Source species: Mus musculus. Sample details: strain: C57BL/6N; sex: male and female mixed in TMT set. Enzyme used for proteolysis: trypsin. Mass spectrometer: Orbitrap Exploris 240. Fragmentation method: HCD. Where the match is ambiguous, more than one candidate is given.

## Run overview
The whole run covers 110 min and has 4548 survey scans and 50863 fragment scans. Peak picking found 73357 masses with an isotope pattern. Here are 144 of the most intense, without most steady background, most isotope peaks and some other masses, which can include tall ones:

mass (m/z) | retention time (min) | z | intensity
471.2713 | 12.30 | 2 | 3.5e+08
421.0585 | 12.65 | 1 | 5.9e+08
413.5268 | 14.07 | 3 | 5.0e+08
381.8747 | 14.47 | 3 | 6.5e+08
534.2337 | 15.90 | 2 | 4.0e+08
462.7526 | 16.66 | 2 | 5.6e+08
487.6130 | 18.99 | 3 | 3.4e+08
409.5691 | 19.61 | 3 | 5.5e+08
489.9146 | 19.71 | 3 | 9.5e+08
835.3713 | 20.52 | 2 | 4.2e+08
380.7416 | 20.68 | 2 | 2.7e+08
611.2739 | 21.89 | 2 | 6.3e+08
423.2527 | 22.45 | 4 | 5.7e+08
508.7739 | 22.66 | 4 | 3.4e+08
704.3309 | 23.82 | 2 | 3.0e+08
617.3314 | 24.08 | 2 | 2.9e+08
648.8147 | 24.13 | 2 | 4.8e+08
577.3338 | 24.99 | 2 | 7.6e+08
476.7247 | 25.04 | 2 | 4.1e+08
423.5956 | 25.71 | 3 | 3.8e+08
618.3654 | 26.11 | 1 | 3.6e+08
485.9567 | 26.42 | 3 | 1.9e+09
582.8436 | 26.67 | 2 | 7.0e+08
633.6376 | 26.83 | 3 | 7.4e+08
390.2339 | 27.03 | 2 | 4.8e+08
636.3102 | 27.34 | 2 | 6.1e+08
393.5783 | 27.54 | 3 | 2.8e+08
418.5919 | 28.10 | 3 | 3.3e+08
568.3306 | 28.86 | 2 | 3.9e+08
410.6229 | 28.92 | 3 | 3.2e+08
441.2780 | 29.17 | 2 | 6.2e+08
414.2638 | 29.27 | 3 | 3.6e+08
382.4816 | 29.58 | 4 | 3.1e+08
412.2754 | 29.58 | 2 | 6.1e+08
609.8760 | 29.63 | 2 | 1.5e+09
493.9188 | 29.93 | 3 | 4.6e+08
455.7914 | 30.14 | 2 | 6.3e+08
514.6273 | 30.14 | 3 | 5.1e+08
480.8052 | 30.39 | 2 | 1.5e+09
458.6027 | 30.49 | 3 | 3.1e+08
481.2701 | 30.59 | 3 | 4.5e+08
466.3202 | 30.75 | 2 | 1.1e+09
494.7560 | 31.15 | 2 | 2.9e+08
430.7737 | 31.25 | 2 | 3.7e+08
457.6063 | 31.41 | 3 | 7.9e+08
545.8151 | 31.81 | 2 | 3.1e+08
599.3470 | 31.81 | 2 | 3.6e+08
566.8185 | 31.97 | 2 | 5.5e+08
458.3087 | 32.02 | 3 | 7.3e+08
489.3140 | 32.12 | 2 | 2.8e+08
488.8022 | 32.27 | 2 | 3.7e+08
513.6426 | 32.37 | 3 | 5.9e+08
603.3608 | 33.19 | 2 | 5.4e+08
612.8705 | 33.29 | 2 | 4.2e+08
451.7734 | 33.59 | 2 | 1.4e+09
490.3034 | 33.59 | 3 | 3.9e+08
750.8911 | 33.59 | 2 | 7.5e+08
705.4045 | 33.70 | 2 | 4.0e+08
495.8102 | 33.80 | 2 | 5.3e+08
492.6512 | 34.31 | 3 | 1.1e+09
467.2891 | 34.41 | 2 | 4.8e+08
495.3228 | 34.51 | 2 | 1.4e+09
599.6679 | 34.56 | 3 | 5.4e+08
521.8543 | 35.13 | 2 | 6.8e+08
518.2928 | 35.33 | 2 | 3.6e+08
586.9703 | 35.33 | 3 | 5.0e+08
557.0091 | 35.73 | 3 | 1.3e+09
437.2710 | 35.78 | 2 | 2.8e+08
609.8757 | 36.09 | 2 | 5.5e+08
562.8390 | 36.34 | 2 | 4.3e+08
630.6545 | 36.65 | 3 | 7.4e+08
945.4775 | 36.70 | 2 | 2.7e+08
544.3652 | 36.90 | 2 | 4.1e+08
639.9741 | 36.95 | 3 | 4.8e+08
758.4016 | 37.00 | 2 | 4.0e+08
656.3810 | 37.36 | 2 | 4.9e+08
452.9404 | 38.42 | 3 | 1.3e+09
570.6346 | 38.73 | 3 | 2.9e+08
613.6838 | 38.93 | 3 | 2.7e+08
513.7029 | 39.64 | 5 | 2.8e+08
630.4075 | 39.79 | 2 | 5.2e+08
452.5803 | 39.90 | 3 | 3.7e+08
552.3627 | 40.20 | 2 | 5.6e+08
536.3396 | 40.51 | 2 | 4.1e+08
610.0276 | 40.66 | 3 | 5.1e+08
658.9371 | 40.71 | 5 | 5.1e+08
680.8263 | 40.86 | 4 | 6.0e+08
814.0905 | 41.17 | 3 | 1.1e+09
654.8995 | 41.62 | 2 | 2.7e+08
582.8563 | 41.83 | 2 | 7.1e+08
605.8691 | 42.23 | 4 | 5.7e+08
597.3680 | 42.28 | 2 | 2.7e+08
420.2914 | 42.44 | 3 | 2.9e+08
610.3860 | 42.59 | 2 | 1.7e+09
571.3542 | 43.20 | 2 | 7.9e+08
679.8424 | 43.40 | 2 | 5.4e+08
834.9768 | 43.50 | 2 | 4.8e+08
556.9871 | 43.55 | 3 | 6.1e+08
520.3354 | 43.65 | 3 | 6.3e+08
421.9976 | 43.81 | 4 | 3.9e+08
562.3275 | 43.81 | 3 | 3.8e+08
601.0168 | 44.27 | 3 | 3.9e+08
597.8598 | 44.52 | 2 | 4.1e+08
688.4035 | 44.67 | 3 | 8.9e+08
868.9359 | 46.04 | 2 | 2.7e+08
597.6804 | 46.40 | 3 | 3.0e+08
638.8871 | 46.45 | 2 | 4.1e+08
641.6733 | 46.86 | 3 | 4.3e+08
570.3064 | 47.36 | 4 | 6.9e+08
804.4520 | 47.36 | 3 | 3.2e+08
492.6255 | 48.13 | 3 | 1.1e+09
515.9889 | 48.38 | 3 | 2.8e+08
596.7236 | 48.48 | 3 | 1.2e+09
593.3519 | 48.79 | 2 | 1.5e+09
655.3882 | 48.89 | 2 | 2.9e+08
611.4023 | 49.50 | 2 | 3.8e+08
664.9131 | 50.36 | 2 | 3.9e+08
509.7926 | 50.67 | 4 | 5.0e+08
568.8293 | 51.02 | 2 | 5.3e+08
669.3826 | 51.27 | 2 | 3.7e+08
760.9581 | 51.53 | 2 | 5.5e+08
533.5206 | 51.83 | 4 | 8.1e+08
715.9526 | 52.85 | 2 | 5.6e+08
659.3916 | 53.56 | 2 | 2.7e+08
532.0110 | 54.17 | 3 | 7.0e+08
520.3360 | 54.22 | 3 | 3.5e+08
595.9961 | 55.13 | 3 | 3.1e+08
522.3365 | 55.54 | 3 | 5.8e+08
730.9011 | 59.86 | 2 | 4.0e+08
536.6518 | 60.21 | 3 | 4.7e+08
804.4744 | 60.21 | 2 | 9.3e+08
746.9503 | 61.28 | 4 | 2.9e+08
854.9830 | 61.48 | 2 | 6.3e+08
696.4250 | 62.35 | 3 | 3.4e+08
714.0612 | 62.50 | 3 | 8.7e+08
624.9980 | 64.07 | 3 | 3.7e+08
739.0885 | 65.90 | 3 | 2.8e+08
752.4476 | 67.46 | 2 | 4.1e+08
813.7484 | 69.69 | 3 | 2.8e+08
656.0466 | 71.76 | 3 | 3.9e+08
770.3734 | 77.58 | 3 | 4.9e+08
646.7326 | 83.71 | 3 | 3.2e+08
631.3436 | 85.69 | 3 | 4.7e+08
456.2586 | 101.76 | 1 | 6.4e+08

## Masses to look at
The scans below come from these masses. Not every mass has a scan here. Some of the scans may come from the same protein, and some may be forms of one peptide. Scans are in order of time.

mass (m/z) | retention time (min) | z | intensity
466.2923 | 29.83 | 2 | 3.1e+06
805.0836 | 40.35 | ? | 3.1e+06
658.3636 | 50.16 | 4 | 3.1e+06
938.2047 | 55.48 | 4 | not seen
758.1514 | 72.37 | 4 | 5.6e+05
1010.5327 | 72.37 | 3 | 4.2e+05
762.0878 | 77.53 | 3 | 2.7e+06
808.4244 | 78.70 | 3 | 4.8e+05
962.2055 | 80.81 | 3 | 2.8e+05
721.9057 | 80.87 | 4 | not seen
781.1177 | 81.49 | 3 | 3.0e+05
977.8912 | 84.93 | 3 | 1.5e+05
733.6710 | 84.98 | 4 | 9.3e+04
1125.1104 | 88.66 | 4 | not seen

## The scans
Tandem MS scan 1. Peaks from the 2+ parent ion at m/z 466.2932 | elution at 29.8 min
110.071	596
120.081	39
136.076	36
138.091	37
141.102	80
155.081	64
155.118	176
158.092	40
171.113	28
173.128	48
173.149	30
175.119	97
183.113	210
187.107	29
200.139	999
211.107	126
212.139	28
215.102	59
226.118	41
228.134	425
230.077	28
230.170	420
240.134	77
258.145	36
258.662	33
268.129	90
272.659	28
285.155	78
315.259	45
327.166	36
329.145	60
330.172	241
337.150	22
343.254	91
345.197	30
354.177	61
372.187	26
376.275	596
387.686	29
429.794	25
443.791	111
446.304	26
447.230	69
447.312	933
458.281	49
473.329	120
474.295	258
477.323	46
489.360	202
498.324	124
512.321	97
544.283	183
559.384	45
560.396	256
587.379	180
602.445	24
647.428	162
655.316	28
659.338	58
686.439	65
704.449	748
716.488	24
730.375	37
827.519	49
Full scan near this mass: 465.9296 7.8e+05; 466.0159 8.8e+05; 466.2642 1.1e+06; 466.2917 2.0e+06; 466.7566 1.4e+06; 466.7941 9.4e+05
Candidate peptides:
- NLGSIAK[TMT6plex] | 99%
Source protein: Ras GTPase-activating-like protein IQGAP1 (Iqgap1, Q9JKF1)
Annotated peaks:
200.14: a2
447.31: y2
704.45: y5
376.28: y1
228.13: b2
230.17: cleaved tag
560.40: y3
647.43: y4
211.11: b2-NH3
268.13: b3-NH3
285.16: b3
240.13: internal-LGS-H2O
686.44: y5-H2O
354.18: b4-H2O
258.15: internal-LGS
171.11: internal-LG
372.19: b4

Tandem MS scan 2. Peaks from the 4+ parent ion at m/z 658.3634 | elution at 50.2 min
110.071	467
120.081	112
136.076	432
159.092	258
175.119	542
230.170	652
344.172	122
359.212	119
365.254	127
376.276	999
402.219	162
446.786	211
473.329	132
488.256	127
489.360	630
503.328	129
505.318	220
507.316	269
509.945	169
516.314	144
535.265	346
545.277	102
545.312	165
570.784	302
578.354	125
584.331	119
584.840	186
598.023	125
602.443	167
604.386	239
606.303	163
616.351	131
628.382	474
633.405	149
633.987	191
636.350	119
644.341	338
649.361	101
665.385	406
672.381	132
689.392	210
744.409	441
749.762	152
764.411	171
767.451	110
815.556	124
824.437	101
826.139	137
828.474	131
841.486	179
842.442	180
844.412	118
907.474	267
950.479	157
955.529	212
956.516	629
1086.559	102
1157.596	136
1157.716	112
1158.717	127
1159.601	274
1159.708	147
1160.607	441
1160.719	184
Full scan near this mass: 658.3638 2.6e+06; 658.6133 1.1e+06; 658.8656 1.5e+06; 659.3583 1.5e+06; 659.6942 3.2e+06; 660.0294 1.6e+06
Candidate peptides:
- [TMT6plex]-DSLHEK[TMT6plex]FPDAGEDELLK[TMT6plex] | 90%
Source protein: Ras GTPase-activating-like protein IQGAP1 (Iqgap1, Q9JKF1)
Annotated peaks:
376.28: y1
230.17: cleaved tag
489.36: y2
110.07: immonium H
633.99: b13(3+)
584.84: b6(2+)
764.41: b9(2+)
509.95: b9(3+)
602.44: y3
545.31: b3
950.48: b13(2+)
120.08: immonium F

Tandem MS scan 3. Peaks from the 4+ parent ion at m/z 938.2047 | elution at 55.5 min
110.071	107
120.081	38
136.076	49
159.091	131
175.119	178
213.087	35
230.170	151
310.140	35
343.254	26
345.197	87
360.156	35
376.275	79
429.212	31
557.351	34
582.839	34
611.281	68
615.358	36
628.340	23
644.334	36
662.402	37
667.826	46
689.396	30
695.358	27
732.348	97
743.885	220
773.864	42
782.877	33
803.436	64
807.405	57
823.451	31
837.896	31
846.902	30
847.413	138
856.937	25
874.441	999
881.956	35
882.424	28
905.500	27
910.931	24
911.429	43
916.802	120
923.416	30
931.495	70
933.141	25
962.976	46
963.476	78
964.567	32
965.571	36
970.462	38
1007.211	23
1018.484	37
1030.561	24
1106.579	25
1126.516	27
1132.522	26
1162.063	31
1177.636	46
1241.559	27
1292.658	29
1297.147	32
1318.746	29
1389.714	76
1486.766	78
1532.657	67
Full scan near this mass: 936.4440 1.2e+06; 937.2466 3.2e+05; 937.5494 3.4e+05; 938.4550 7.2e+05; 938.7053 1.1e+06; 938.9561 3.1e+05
Candidate peptides:
- [TMT6plex]-GGYHYYHNLETQAGGWAEPPDFVQNSVQLSR | 99%
Source protein: Ras GTPase-activating-like protein IQGAP1 (Iqgap1, Q9JKF1)
Annotated peaks:
743.89: y13(2+)
175.12: y1
230.17: cleaved tag
159.09: immonium W
110.07: immonium H
732.35: b10(2+)
345.20: y6(2+)
1486.77: y13
1389.71: y12
931.50: y8
611.28: b8(2+)
803.44: y7
807.41: b5
136.08: immonium Y
667.83: b9(2+)
1177.64: y10
911.43: b14(2+)+i
773.86: b11-H2O(2+)
970.46: b6
120.08: immonium F
644.33: b4
360.16: internal-PDF
310.14: internal-PPD
213.09: internal-PD
782.88: b11(2+)
429.21: internal-VQNS
837.90: b12-H2O(2+)
846.90: b12(2+)
689.40: y6
1292.66: y11
882.42: b13(2+)
695.36: y12(2+)
1132.52: b18(2+)
910.93: b14(2+)
1030.56: y9

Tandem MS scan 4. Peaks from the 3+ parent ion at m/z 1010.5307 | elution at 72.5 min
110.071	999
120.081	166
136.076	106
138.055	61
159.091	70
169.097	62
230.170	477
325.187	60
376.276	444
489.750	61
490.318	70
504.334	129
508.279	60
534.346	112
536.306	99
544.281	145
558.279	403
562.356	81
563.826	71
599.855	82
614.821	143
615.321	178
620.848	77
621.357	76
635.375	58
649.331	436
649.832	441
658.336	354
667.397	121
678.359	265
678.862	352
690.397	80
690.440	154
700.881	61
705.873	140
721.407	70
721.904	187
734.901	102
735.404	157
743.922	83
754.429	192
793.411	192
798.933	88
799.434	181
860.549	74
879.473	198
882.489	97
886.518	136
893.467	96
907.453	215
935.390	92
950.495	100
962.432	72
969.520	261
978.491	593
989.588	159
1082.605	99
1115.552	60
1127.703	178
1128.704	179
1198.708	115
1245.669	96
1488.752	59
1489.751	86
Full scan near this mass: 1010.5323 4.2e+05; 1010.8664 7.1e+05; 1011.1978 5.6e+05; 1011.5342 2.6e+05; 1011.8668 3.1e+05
Candidate peptides:
- [TMT6plex]-MFLGDNAHLSIINEYLSQSYQK[TMT6plex] | 99%
Source protein: Ras GTPase-activating-like protein IQGAP1 (Iqgap1, Q9JKF1)
Annotated peaks:
110.07: immonium H
978.49: b7
230.17: cleaved tag
376.28: y1
649.83: b10-H2O(2+)+i
649.33: b10-H2O(2+)
558.28: b8(2+)
658.34: b10(2+)
969.52: y6
907.45: b6
793.41: b5
754.43: y4
615.32: b9(2+)+i
120.08: immonium F
614.82: b9(2+)
705.87: b11-H2O(2+)
504.33: y2
667.40: y3
136.08: immonium Y
950.50: a7
1082.61: y7
882.49: y5
1245.67: y8
1489.75: y10+i
621.36: b3
1115.55: b8
508.28: b2
1488.75: y10

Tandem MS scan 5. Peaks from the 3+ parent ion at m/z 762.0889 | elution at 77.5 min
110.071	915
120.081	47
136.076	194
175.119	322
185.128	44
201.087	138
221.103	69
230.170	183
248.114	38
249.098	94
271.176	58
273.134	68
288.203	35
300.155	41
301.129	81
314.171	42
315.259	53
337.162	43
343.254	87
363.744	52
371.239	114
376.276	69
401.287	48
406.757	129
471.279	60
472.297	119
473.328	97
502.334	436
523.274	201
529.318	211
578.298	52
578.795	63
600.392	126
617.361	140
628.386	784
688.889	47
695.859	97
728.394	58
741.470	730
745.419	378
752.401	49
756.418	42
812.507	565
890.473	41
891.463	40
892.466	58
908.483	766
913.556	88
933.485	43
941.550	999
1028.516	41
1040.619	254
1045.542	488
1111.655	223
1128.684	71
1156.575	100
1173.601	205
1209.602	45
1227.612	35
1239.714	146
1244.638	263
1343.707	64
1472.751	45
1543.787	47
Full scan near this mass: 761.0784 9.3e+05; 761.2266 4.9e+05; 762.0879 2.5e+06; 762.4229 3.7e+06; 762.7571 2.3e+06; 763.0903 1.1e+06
Candidate peptides:
- [TMT6plex]-LEGVLAEVAQHYQDTLIR | 99%
Source protein: Ras GTPase-activating-like protein IQGAP1 (Iqgap1, Q9JKF1)
Annotated peaks:
941.55: b7
110.07: immonium H
628.39: b4
908.48: y7
741.47: b5
812.51: b6
1045.54: y8
502.33: y4
745.42: y6
175.12: y1
1244.64: y10
1040.62: b8
1111.66: b9
529.32: b3
1173.60: y9
523.27: y8(2+)
136.08: immonium Y
230.17: cleaved tag
1239.71: b10
617.36: y5
201.09: internal-AE
600.39: a4
472.30: b2
1156.58: y9-NH3
913.56: a7
343.25: b1
301.13: internal-HY
273.13: internal-HY-CO
1343.71: y11
578.80: y9-NH3(2+)
271.18: y2-NH3
728.39: y6-NH3
315.26: a1
578.30: y9-H2O(2+)
401.29: y3
1543.79: y13
688.89: b11(2+)
1472.75: y12
185.13: internal-LA
337.16: internal-AQH
933.49: b15-H2O(2+)
314.17: internal-LAE
756.42: parent-NH3(3+)
300.16: internal-AEV
890.47: y7-H2O
1028.52: y8-NH3
891.46: y7-NH3
288.20: y2
1227.61: y10-NH3

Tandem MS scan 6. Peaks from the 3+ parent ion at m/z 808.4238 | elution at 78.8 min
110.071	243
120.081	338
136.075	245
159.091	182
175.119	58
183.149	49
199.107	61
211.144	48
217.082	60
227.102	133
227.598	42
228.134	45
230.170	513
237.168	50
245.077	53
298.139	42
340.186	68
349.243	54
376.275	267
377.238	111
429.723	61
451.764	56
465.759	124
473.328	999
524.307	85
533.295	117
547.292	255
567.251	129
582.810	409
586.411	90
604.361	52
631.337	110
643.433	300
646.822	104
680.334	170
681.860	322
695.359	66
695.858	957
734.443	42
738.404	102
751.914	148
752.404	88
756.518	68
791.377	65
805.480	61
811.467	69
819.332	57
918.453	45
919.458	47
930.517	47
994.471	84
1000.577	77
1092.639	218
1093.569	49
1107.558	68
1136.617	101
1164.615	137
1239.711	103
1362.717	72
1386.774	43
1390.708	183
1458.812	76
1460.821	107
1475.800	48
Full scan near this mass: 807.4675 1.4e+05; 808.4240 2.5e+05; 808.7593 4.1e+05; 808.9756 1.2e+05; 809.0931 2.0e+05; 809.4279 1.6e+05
Candidate peptides:
- HTDNVIQWLNAMDEIGLPK[TMT6plex] | 99%
Source protein: Ras GTPase-activating-like protein IQGAP1 (Iqgap1, Q9JKF1)
Annotated peaks:
473.33: y2
230.17: cleaved tag
643.43: y4
376.28: y1
110.07: immonium H
159.09: immonium W
680.33: b6
567.25: b5
646.82: b11(2+)
586.41: y3
994.47: b8
1000.58: y7
1107.56: b9
756.52: y5
237.17: y2(2+)

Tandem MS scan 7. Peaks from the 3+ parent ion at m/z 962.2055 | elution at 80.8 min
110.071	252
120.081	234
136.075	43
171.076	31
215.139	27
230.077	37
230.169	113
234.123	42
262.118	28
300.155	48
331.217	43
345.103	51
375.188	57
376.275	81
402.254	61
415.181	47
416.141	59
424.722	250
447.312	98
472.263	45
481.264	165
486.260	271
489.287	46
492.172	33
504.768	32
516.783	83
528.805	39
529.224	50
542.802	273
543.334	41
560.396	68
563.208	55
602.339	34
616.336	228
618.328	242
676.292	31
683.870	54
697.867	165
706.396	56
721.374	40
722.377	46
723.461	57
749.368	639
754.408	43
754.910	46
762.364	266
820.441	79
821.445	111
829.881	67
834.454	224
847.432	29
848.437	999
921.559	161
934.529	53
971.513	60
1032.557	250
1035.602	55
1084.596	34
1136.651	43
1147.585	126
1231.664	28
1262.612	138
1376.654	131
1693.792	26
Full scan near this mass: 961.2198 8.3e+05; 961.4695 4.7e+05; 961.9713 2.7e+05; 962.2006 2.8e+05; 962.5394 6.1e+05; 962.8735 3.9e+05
Candidate peptides:
- [TMT6plex]-LEAYQHLFYLLQTNPTYLAK[TMT6plex] | 99%
Source protein: Ras GTPase-activating-like protein IQGAP1 (Iqgap1, Q9JKF1)
Annotated peaks:
542.80: b7(2+)
486.26: b6(2+)
110.07: immonium H
120.08: immonium F
616.34: b8(2+)
834.45: b5
697.87: b9(2+)
921.56: y6
230.17: cleaved tag
447.31: y2
376.28: y1
560.40: y3
971.51: b6
723.46: y4
706.40: b4
1035.60: y7
754.91: b10(2+)+i
1136.65: y8
136.08: immonium Y
754.41: b10(2+)
543.33: b3
1084.60: b7
1231.66: b8

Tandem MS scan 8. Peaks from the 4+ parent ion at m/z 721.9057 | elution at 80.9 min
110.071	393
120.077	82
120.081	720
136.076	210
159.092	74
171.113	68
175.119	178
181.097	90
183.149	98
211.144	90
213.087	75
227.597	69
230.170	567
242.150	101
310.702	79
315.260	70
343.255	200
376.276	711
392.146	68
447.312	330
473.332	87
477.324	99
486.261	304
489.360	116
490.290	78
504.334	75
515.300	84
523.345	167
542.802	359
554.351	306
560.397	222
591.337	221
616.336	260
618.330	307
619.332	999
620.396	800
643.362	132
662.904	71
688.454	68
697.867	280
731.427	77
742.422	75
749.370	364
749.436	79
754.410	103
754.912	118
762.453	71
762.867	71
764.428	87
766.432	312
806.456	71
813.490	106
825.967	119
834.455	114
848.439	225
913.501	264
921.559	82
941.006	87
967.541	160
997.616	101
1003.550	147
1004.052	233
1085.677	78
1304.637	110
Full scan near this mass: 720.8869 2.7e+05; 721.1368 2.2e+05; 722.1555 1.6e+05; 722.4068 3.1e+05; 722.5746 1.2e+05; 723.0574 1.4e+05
The same neutral mass as scan 7, in a different charge state and at about the same time. The peaks in common include scan 7's b7(2+), b8(2+), b9(2+), b10(2+), y1, y2, y3 and y6.
Candidate peptides:
- [TMT6plex]-LEAYQHLFYLLQTNPTYLAK[TMT6plex] | 99%
Source protein: Ras GTPase-activating-like protein IQGAP1 (Iqgap1, Q9JKF1)
Annotated peaks:
120.08: immonium F
376.28: y1
230.17: cleaved tag
110.07: immonium H
542.80: b7(2+)
447.31: y2
486.26: b6(2+)
697.87: b9(2+)
616.34: b8(2+)
560.40: y3
136.08: immonium Y
343.26: b1
754.91: b10(2+)+i
834.46: b5
754.41: b10(2+)
921.56: y6
806.46: a5
315.26: a1
Further peaks fit a co-eluting peptide: [TMT6plex]-EGGLGPLNIPLLADVTK[TMT6plex]/3 at m/z 722.44, with y2 477.32, b5 643.36, y5 762.45, b8 967.54, y8 1085.68

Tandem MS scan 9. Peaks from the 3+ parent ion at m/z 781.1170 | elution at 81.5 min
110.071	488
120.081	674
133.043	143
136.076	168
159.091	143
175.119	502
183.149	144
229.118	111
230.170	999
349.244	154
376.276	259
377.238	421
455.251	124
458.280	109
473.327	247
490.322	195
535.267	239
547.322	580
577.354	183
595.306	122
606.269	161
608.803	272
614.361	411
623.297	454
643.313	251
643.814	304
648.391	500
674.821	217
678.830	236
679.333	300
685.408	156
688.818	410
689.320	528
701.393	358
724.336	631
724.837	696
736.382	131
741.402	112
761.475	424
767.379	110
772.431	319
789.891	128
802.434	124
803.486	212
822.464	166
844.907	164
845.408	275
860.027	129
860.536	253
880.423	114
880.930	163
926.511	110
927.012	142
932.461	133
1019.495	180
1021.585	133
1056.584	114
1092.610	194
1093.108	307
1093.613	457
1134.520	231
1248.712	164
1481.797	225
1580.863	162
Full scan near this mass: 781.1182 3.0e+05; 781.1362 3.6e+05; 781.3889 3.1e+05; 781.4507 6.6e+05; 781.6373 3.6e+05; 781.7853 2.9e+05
Candidate peptides:
- [TMT6plex]-FLSAIVSSVDK[TMT6plex]IPYGMR | 99%
Source protein: Ras GTPase-activating-like protein IQGAP1 (Iqgap1, Q9JKF1)
Annotated peaks:
230.17: cleaved tag
120.08: immonium F
547.32: y7(2+)
175.12: y1
648.39: b4
623.30: y5
761.48: b5
377.24: b1
860.54: b6
1481.80: y11
803.49: b11(2+)
490.32: b2
577.35: b3
136.08: immonium Y
1248.71: b10
1580.86: y12
606.27: y5-NH3
349.24: a1
927.01: y15(2+)+i
736.38: y6
860.03: b12(2+)
741.40: y11(2+)
926.51: y15(2+)
Further peaks fit a co-eluting peptide: [TMT6plex]-LDNLHSC[Carbamidomethyl]FC[Carbamidomethyl]ALQALIDSC[Carbamidomethyl]ASPASLAR/4 at m/z 780.64, with b2 458.28, y6 614.36, b4 685.41, y7 701.39, y8 772.43, b5 822.46, y9 932.46, y10 1019.50, y11 1134.52

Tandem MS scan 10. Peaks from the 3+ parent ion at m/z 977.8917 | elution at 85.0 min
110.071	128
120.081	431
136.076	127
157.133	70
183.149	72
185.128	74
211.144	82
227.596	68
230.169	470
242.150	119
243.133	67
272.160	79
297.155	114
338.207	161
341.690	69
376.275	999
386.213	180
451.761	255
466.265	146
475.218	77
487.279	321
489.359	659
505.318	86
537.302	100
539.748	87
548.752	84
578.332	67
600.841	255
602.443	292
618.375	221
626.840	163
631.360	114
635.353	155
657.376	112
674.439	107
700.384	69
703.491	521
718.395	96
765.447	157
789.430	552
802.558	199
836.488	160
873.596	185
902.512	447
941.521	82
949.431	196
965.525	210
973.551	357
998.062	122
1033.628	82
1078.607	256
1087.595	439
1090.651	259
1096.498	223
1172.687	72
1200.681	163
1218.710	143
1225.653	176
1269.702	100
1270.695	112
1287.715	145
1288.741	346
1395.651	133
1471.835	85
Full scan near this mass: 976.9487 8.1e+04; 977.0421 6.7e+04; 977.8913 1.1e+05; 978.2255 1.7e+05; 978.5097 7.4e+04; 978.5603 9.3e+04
Candidate peptides:
- [TMT6plex]-VNTSSALANISLALEQGC[Carbamidomethyl]AVTLLK[TMT6plex] | 99%
Source protein: Ras GTPase-activating-like protein IQGAP1 (Iqgap1, Q9JKF1)
Annotated peaks:
376.28: y1
489.36: y2
789.43: b6
703.49: y4
230.17: cleaved tag
902.51: b7
1087.60: b9
973.55: b8
602.44: y3
1090.65: y8
802.56: y5
873.60: y6
1200.68: b10
1287.72: b11
1218.71: y9
631.36: b4
1270.70: b11-H2O+i
1269.70: b11-H2O
718.40: b5
1471.84: b13
1033.63: y7
272.16: internal-SAL
185.13: internal-AL
1172.69: a10
157.13: internal-AL-CO
700.38: b5-H2O
243.13: internal-LE

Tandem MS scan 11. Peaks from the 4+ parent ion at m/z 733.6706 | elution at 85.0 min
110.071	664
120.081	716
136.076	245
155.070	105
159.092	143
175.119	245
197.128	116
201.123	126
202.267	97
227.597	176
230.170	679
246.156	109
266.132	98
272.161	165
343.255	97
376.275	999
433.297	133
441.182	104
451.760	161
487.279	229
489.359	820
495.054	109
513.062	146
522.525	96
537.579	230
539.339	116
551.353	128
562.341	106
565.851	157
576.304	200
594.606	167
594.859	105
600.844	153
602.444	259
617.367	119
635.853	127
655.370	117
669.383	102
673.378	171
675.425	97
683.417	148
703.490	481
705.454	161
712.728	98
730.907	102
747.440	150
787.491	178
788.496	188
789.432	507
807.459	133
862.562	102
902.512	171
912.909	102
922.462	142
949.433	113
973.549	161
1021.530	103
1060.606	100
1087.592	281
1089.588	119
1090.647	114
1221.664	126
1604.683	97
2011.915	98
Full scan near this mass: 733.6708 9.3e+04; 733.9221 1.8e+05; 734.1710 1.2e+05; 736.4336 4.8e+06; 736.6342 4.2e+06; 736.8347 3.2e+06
The same neutral mass as scan 10, in a different charge state and at about the same time. Recurring here: scan 10's b7, b8, b9, y1, y2, y3, y4 and y8.
Candidate peptides:
- [TMT6plex]-VNTSSALANISLALEQGC[Carbamidomethyl]AVTLLK[TMT6plex] | 90%
Source protein: Ras GTPase-activating-like protein IQGAP1 (Iqgap1, Q9JKF1)
Annotated peaks:
376.28: y1
489.36: y2
230.17: cleaved tag
789.43: b6
703.49: y4
1087.59: b9
602.44: y3
902.51: b7
272.16: internal-SAL
973.55: b8
1090.65: y8

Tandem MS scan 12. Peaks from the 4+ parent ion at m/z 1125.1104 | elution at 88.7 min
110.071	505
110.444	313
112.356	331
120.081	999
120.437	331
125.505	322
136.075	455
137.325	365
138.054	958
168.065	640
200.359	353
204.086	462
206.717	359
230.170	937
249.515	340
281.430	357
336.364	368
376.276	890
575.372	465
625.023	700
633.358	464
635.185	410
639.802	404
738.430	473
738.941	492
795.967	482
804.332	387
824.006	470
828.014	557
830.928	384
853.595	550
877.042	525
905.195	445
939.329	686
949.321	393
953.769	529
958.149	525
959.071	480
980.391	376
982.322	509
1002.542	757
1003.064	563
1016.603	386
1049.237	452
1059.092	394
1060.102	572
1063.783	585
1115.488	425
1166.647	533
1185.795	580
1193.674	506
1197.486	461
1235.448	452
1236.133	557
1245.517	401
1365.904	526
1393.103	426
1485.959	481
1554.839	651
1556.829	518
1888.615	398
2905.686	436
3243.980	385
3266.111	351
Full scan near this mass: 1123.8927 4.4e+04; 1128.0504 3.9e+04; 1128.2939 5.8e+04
Candidate peptides:
- [TMT6plex]-VAADTFTALK[TMT6plex]NPNAMLVN[Deamidated]LEEGLAPTYQDVLYQAK[TMT6plex] | 80%
- [TMT6plex]-VAADTFTALK[TMT6plex]NPNAMLVNLEEGLAPTYQDVLYQAK[TMT6plex] selected as M+1 | 5%
- something else | 15%
Source protein: Ras GTPase-activating-like protein IQGAP1 (Iqgap1, Q9JKF1)
Annotated peaks (top candidate):
120.08: immonium F
230.17: cleaved tag
376.28: y1
1002.54: b15(2+)
1554.84: y11
1193.67: y8
738.94: b10(2+)
795.97: b11(2+)
738.43: y4
575.37: y3
136.08: immonium Y
1059.09: b16(2+)

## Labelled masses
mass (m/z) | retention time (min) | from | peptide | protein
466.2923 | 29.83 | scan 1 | NLGSIAK[TMT6plex] | Iqgap1
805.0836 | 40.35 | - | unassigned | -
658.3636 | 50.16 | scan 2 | [TMT6plex]-DSLHEK[TMT6plex]FPDAGEDELLK[TMT6plex] | Iqgap1
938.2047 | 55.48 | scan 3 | [TMT6plex]-GGYHYYHNLETQAGGWAEPPDFVQNSVQLSR | Iqgap1
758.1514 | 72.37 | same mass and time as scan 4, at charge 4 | [TMT6plex]-MFLGDNAHLSIINEYLSQSYQK[TMT6plex] | Iqgap1
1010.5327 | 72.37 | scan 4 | [TMT6plex]-MFLGDNAHLSIINEYLSQSYQK[TMT6plex] | Iqgap1
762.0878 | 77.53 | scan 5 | [TMT6plex]-LEGVLAEVAQHYQDTLIR | Iqgap1
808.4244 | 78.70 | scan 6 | HTDNVIQWLNAMDEIGLPK[TMT6plex] | Iqgap1
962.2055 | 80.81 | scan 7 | [TMT6plex]-LEAYQHLFYLLQTNPTYLAK[TMT6plex] | Iqgap1
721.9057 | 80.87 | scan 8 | [TMT6plex]-LEAYQHLFYLLQTNPTYLAK[TMT6plex] | Iqgap1
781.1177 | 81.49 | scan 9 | [TMT6plex]-FLSAIVSSVDK[TMT6plex]IPYGMR | Iqgap1
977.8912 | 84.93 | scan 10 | [TMT6plex]-VNTSSALANISLALEQGC[Carbamidomethyl]AVTLLK[TMT6plex] | Iqgap1
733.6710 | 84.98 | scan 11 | [TMT6plex]-VNTSSALANISLALEQGC[Carbamidomethyl]AVTLLK[TMT6plex] | Iqgap1
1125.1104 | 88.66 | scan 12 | [TMT6plex]-VAADTFTALK[TMT6plex]NPNAMLVN[Deamidated]LEEGLAPTYQDVLYQAK[TMT6plex] (uncertain) | Iqgap1

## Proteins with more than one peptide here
- Scans 1, 2, 3, 4, 5, 6, 7, 8, 9, 10, 11 and 12: 10 peptides of Ras GTPase-activating-like protein IQGAP1 (Iqgap1, Q9JKF1). These scans cover residues 112-130, 232-266, 303-326, 568-585, 692-722, 969-988, 1145-1161, 1169-1185, 1224-1230 and 1240-1261 of its 1657 residues.